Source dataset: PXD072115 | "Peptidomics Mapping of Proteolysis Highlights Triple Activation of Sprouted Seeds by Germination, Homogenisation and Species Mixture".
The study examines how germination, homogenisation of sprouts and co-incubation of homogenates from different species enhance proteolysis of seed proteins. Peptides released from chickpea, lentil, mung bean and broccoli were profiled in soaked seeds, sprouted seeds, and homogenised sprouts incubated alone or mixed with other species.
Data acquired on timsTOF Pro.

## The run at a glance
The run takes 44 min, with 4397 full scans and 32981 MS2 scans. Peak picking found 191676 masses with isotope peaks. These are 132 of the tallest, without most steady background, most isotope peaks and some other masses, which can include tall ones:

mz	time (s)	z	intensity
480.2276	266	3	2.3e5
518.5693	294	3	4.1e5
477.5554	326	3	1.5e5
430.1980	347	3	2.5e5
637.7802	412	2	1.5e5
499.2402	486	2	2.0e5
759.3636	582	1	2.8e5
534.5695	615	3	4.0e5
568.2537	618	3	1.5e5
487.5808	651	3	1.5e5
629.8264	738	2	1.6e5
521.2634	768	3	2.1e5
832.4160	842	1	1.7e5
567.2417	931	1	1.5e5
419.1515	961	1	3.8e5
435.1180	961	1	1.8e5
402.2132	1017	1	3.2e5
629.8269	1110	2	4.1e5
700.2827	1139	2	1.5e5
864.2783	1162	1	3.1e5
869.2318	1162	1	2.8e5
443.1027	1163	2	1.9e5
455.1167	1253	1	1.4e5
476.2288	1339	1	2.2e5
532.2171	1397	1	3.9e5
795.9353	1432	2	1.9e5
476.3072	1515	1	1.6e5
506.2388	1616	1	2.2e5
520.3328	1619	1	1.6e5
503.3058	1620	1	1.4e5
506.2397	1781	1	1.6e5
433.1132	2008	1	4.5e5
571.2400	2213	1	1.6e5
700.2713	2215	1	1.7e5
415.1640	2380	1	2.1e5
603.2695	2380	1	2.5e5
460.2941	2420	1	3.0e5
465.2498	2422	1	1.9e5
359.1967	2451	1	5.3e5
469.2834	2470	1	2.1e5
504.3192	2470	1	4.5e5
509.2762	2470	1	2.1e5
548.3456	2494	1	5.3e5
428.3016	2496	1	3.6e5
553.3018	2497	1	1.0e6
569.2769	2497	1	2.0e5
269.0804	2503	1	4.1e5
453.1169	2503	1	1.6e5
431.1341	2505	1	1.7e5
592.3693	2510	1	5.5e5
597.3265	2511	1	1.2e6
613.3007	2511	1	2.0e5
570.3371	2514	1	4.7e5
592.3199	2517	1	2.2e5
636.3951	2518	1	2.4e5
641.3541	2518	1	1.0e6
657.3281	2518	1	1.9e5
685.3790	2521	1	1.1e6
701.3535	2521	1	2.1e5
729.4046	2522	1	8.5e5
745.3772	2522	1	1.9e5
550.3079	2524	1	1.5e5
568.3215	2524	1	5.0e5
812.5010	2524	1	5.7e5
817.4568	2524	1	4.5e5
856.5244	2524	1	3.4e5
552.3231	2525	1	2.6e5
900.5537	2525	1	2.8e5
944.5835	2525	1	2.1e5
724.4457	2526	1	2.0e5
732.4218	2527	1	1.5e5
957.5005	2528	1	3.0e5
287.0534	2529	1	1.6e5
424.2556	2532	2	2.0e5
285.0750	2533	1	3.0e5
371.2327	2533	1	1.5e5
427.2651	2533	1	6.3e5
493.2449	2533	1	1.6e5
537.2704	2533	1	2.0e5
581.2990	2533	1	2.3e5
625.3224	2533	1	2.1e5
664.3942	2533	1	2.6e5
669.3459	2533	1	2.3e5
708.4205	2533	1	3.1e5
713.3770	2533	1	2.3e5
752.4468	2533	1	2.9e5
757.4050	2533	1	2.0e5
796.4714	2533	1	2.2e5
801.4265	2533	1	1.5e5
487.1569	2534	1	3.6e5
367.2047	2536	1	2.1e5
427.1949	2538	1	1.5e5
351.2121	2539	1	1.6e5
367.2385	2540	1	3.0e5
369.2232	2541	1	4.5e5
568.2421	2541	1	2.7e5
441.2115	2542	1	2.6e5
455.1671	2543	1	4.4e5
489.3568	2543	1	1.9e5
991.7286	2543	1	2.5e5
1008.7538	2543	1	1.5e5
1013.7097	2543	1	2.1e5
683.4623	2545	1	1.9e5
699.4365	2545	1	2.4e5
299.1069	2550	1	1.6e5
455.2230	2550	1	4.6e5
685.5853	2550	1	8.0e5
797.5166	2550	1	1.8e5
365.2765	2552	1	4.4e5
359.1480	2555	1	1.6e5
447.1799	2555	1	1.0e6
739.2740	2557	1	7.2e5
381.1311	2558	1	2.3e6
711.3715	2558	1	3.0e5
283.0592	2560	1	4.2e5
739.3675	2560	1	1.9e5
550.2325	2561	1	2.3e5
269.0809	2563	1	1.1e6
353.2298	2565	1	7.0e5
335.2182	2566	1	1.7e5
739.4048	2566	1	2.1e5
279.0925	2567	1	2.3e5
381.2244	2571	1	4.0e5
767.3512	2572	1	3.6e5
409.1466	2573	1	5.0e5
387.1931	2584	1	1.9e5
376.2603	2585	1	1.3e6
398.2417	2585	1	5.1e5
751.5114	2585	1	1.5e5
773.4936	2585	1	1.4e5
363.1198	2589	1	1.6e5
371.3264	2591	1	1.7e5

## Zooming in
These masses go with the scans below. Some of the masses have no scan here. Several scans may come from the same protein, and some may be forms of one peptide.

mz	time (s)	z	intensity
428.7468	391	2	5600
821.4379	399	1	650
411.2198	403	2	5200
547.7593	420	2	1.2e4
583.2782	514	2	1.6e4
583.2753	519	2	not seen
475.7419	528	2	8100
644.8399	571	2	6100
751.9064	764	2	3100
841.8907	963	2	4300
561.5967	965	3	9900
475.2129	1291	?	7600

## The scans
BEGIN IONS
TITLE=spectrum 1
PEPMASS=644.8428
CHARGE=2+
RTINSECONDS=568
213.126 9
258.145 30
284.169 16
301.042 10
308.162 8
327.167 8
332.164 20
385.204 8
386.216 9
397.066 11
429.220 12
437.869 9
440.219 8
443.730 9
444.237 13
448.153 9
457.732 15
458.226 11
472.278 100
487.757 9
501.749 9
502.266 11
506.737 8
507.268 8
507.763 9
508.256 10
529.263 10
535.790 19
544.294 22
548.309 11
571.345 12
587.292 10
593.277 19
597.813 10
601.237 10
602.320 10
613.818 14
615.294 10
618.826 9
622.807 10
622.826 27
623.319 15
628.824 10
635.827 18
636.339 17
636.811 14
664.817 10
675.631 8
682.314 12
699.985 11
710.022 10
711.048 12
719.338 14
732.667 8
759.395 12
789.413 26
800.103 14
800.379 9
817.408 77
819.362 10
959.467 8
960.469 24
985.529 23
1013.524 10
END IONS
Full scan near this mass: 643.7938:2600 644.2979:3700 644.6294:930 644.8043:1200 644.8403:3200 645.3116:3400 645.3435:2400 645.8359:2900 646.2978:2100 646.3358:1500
Peak annotations:
472.28: y4
571.35: y5 +V
985.53: y8 +ERE
817.41: b7
457.73: b8(2+) +P
1013.52: b9 +V
507.27: b9(2+)
258.15: y2-H2O
800.38: b7-NH3
789.41: a7
635.83: p-H2O(2+)
Proposed peptides: {"TTTEREVPVEK": "99%"}
Protein: Seed biotin-containing protein SBP65 (LOC101504303, A0A1S2XET4)

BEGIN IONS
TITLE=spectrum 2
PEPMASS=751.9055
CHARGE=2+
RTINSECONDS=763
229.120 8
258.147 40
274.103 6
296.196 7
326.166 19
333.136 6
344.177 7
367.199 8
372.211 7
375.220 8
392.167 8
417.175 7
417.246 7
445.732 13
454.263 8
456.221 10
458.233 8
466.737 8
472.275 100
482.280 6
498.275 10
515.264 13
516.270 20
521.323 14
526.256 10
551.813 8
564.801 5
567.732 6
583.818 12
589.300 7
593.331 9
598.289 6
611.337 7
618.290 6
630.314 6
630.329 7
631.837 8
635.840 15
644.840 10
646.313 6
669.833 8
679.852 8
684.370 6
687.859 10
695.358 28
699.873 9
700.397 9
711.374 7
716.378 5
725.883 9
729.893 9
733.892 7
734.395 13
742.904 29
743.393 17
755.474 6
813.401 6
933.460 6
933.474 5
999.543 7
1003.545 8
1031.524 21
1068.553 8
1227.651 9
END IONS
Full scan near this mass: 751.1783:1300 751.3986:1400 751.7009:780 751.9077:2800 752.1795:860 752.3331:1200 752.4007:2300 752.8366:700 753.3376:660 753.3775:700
Compared with scan 1, this peptide measures about 214.13 Da heavier. Shared peaks include that scan's y4. Shifted by that mass, divided by the ion's charge: that scan's b7 to 1031.52 (b9 here), b8(2+) to 564.80 (b10(2+) here), b9 to 1227.65 (b11 here).
Peak annotations:
375.22: y3 +VEK
472.28: y4 +P
700.40: y6 +EV
644.84: y11(2+)
695.36: y12(2+) +T
466.74: b8(2+)
1031.52: b9 +V
516.27: b9(2+)
564.80: b10(2+) +P
1227.65: b11 +V
258.15: y2-H2O
454.26: y4-H2O
1068.55: y9-H2O
635.84: y11-H2O(2+)
458.23: b8-NH3(2+)
1003.55: a9
742.90: p-H2O(2+)
743.39: p-NH3(2+)
229.12: internal EV
296.20: internal VPV
Proposed peptides: {"ITTTTEREVPVEK": "99%"}
Protein: Seed biotin-containing protein SBP65 (LOC101504303, A0A1S2XET4)

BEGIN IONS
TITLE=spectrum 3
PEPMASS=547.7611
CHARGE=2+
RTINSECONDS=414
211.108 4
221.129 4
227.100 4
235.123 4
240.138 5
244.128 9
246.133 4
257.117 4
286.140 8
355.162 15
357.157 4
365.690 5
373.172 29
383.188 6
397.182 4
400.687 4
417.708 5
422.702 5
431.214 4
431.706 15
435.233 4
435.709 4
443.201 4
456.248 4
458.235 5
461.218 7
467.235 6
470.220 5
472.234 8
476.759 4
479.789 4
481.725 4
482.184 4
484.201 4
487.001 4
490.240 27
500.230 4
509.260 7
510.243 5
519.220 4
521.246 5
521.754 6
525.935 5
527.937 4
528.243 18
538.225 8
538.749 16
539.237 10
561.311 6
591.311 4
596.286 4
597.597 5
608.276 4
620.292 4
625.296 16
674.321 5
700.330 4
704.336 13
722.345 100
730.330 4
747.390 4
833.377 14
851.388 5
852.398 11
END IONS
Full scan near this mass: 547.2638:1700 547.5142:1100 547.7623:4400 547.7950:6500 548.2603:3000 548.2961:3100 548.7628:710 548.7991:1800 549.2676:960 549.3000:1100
Peak annotations:
528.24: y5
625.30: y6 +P
722.35: y7 +P
851.39: y8 +E
490.24: y9(2+) +K
244.13: b2 +DK
373.17: b3 +E
470.22: b4 +P
704.34: b6 +PH
431.71: b8(2+) +GT
833.38: y8-H2O
481.73: y9-NH3(2+)
227.10: b2-NH3
355.16: b3-H2O
422.70: b8-H2O(2+)
472.23: b9-H2O(2+)
538.75: p-H2O(2+)
539.24: p-NH3(2+)
Proposed peptides: {"DKEPPHGTVD": "99%"}
Protein: Seed biotin-containing protein SBP65 (LOC101504303, A0A1S2XET4)

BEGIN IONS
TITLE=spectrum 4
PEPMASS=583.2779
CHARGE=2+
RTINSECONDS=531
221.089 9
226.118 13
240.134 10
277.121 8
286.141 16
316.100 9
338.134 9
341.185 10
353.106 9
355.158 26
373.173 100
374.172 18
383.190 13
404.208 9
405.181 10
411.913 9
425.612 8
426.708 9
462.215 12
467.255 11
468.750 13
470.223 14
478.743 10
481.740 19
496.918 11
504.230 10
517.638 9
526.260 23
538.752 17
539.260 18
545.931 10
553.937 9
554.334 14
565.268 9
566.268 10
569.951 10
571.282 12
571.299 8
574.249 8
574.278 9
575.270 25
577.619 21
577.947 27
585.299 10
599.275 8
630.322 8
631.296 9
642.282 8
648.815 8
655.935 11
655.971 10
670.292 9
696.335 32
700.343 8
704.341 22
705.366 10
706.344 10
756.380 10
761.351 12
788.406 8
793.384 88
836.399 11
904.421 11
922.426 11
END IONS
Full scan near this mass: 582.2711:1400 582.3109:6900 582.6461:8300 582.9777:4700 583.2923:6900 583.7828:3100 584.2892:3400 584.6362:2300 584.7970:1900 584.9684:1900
Compared with scan 3, the neutral mass is about 71.03 Da heavier. Recurring here: that scan's b3, b4 and b6. Moved by the same mass: that scan's y5 to 599.28 (y6 here), y6 to 696.34 (y7 here), y7 to 793.38 (y8 here), y8 to 922.43 (y9 here).
Peak annotations:
462.22: y5
599.28: y6 +H
696.34: y7 +P
793.38: y8 +P
922.43: y9 +E
373.17: b3 +DKE
470.22: b4 +P
704.34: b6 +PH
761.35: b7 +G
538.75: b10(2+) +TVD
286.14: y3-H2O
904.42: y9-H2O
226.12: b2-H2O
355.16: b3-H2O
574.28: p-H2O(2+)
Proposed peptides: {"DKEPPHGTVDA": "99%"}
Protein: Seed biotin-containing protein SBP65 (LOC101504303, A0A1S2XET4)

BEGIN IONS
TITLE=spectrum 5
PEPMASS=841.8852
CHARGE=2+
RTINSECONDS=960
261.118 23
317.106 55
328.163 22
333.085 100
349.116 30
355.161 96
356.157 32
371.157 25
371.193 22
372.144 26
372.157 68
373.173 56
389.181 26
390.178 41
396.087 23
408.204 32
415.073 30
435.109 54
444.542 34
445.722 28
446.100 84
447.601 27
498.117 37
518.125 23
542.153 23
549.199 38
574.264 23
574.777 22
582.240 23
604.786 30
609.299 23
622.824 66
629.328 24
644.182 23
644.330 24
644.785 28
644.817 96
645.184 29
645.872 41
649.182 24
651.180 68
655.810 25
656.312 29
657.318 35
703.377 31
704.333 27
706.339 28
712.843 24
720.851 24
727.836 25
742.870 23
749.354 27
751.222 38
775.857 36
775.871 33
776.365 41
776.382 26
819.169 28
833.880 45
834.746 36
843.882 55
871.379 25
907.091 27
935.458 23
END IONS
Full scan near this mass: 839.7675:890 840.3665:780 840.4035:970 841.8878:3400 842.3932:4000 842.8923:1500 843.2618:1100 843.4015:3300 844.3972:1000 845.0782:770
Peak annotations:
261.12: y2 +QN
389.18: y3 +Q
655.81: y12(2+)
373.17: b3 +DKE
704.33: b6 +PPH
574.26: b11(2+)
775.87: b14(2+) +FQQ
372.16: y3-NH3
355.16: b3-H2O
656.31: y12(2+) 13C
Proposed peptides: {"DKEPPHGTVDAFQQN": "70%", "none of these": "30%"}
Protein: Seed biotin-containing protein SBP65 (LOC101504303, A0A1S2XET4), if the peptide is right

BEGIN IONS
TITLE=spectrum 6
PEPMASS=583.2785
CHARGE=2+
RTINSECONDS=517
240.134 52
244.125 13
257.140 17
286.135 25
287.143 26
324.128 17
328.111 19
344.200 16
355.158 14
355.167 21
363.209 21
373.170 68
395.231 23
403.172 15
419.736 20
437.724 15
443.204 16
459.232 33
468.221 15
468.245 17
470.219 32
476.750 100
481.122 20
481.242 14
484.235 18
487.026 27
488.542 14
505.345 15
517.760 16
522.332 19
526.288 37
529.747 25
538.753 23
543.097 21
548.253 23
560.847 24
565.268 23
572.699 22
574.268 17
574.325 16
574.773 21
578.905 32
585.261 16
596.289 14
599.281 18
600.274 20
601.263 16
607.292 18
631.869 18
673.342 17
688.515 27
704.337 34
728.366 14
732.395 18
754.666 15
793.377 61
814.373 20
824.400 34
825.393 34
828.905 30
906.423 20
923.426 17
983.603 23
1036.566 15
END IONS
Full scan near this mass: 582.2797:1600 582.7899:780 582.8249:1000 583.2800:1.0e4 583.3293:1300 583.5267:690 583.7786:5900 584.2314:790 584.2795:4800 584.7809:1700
Same precursor as scan 4 and at about the same time. Shared peaks include that scan's b3, b4, b6, b10(2+), y6 and y8.
Peak annotations:
599.28: y6
793.38: y8 +PP
244.13: b2 +DK
373.17: b3 +E
470.22: b4 +P
704.34: b6 +PH
481.24: b9(2+) +GTV
538.75: b10(2+) +D
286.14: y3-H2O
355.16: b3-H2O
529.75: b10-H2O(2+)
574.27: p-H2O(2+)
574.77: p-NH3(2+)
Proposed peptides: {"DKEPPHGTVDA": "99%"}
Protein: Seed biotin-containing protein SBP65 (LOC101504303, A0A1S2XET4)

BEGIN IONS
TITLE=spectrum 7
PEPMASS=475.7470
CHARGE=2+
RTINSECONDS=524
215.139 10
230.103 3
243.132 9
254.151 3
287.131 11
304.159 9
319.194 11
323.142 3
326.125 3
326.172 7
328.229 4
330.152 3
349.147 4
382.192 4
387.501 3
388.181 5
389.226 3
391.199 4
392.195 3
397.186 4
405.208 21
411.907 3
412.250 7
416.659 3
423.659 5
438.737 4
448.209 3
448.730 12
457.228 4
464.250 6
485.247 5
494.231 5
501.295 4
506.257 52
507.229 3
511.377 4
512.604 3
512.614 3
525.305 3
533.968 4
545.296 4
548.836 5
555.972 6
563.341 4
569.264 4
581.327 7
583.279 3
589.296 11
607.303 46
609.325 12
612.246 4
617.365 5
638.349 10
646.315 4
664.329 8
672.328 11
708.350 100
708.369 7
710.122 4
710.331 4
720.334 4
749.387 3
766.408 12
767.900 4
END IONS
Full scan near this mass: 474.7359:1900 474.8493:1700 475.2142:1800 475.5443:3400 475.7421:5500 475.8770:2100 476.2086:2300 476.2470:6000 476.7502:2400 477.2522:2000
Peak annotations:
304.16: y2 +ER
405.21: y3 +T
506.26: y4 +T
607.30: y5 +T
708.35: y6 +T
243.13: b2 +EI
287.13: y2-NH3
388.18: y3-NH3
589.30: y5-H2O
326.17: b3-H2O
215.14: a2
Proposed peptides: {"EITTTTER": "90%"}
Protein: Seed biotin-containing protein SBP65 (LOC101504303, A0A1S2XET4)

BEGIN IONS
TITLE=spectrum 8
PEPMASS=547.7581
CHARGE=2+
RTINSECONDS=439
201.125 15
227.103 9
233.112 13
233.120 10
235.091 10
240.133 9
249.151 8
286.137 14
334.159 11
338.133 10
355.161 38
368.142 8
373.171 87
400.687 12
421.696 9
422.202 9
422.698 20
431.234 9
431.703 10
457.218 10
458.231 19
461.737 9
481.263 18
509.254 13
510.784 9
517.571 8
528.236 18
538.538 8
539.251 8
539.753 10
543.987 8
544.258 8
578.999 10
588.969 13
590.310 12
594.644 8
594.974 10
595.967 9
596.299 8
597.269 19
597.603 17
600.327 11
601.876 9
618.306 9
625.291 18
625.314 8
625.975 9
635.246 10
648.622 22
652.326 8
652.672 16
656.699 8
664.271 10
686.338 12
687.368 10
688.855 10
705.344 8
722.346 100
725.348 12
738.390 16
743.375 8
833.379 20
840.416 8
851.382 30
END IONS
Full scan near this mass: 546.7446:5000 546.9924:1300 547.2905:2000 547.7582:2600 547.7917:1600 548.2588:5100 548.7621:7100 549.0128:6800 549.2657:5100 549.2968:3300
Same precursor as scan 3 and at about the same time. Shared peaks include scan 3's b3, b8(2+), y5, y6, y7 and y8.
Peak annotations:
233.11: y2 +VD
334.16: y3 +T
528.24: y5 +HG
625.29: y6 +P
722.35: y7 +P
851.38: y8 +E
373.17: b3 +DKE
431.70: b8(2+)
833.38: y8-H2O
227.10: b2-NH3
355.16: b3-H2O
422.70: b8-H2O(2+)
539.25: p-NH3(2+)
539.75: p-NH3(2+) 13C
Proposed peptides: {"DKEPPHGTVD": "99%"}
Protein: Seed biotin-containing protein SBP65 (LOC101504303, A0A1S2XET4)

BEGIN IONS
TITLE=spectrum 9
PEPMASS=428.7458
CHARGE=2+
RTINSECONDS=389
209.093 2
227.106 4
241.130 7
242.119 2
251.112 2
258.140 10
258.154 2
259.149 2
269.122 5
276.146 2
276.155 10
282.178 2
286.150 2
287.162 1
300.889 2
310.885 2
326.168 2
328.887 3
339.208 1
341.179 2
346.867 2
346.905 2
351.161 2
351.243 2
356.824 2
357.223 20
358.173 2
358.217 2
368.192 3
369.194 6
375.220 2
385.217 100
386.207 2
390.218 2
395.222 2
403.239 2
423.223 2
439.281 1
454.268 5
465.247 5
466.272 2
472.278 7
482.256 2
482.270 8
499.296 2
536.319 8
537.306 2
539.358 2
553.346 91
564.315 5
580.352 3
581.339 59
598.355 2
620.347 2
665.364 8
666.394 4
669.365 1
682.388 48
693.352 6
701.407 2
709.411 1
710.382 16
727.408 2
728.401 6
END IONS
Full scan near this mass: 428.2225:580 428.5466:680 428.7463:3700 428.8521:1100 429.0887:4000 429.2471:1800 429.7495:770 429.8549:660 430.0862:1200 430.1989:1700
Against scan 1, the neutral mass is about 432.19 Da lighter. The peaks in common include that scan's y4. Shifted by that mass: scan 1's b7 to 385.22 (b3 here), b9 to 581.34 (b5 here).
Peak annotations:
276.16: y2 +EK
375.22: y3 +V
472.28: y4 +P
286.15: b2 +RE
385.22: b3 +V
482.27: b4 +P
581.34: b5 +V
710.38: b6 +E
454.27: y4-H2O
269.12: b2-NH3
368.19: b3-NH3
465.25: b4-NH3
564.32: b5-NH3
693.35: b6-NH3
258.15: a2
357.22: a3
553.35: a5
682.39: a6
326.17: internal EVP
Proposed peptides: {"REVPVEK": "99%"}
Protein: Seed biotin-containing protein SBP65 (LOC101504303, A0A1S2XET4)

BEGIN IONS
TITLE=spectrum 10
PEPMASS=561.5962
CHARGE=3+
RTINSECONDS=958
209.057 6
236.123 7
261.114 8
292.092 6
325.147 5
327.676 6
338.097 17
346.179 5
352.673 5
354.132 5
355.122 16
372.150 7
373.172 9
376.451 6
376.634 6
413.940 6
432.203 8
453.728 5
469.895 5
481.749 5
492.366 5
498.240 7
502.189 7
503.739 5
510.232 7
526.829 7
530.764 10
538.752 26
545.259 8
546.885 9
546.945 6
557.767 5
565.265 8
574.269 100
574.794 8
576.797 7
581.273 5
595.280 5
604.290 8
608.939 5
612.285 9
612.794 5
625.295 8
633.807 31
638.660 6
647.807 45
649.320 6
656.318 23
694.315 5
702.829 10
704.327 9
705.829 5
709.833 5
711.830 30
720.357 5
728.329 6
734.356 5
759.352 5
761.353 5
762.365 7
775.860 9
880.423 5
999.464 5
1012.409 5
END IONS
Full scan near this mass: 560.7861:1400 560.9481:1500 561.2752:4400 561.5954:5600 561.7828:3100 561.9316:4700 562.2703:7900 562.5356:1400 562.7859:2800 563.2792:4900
Compared with scan 6, this peptide measures about 517.22 Da heavier. The peaks in common include that scan's b3, b6 and b10(2+). Shifted by that mass: that scan's b2 to 761.35 (b7 here).
Peak annotations:
261.11: y2 +QN
373.17: b3 +DKE
704.33: b6 +PPH
352.67: b6(2+)
761.35: b7 +G
538.75: b10(2+) +TVD
574.27: b11(2+) +A
647.81: b12(2+) +F
711.83: b13(2+) +Q
775.86: b14(2+) +Q
372.15: y3-NH3
565.27: b11-H2O(2+)
702.83: b13-H2O(2+)
Proposed peptides: {"DKEPPHGTVDAFQQN": "99%"}
Protein: Seed biotin-containing protein SBP65 (LOC101504303, A0A1S2XET4)

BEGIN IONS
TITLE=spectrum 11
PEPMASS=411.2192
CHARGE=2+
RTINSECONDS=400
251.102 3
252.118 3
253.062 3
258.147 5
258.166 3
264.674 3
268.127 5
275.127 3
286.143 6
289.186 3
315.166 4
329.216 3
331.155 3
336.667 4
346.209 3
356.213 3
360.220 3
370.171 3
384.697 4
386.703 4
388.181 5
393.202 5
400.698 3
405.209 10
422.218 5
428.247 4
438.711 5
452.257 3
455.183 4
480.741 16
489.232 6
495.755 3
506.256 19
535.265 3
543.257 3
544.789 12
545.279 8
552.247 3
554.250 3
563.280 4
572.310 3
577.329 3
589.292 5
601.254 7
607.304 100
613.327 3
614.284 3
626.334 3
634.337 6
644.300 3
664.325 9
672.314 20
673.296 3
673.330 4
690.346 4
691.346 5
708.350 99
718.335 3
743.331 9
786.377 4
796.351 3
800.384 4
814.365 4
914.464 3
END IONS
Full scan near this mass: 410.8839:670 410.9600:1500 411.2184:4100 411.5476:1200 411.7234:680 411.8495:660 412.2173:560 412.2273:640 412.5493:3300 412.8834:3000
Compared with scan 7, the neutral mass is about 129.06 Da lighter. Recurring here: that scan's y3, y4, y5 and y6.
Peak annotations:
405.21: y3 +TER
506.26: y4 +T
607.30: y5 +T
708.35: y6 +T
388.18: y3-NH3
489.23: y4-NH3
589.29: y5-H2O
690.35: y6-H2O
Proposed peptides: {"ITTTTER": "99%"}
Protein: Seed biotin-containing protein SBP65 (LOC101504303, A0A1S2XET4)

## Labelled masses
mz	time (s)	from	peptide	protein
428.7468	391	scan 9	REVPVEK	Seed biotin-containing protein SBP65 (A0A1S2XET4)
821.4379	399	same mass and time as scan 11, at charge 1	ITTTTER	Seed biotin-containing protein SBP65 (A0A1S2XET4)
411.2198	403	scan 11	ITTTTER	Seed biotin-containing protein SBP65 (A0A1S2XET4)
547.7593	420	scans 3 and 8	DKEPPHGTVD	Seed biotin-containing protein SBP65 (A0A1S2XET4)
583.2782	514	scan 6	DKEPPHGTVDA	Seed biotin-containing protein SBP65 (A0A1S2XET4)
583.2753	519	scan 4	DKEPPHGTVDA	Seed biotin-containing protein SBP65 (A0A1S2XET4)
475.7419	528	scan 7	EITTTTER	Seed biotin-containing protein SBP65 (A0A1S2XET4)
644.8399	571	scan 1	TTTEREVPVEK	Seed biotin-containing protein SBP65 (A0A1S2XET4)
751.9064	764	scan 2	ITTTTEREVPVEK	Seed biotin-containing protein SBP65 (A0A1S2XET4)
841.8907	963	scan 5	DKEPPHGTVDAFQQN (uncertain)	Seed biotin-containing protein SBP65 (A0A1S2XET4), if the peptide is right
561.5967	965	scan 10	DKEPPHGTVDAFQQN	Seed biotin-containing protein SBP65 (A0A1S2XET4)
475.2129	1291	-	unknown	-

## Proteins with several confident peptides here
- Scans 1, 2, 3, 4, 6, 7, 8, 9, 10 and 11: 8 peptides of Seed biotin-containing protein SBP65 (LOC101504303, A0A1S2XET4). These scans cover residues 10-23 and 40-54 of its 667 residues. Scan 5 may belong here too.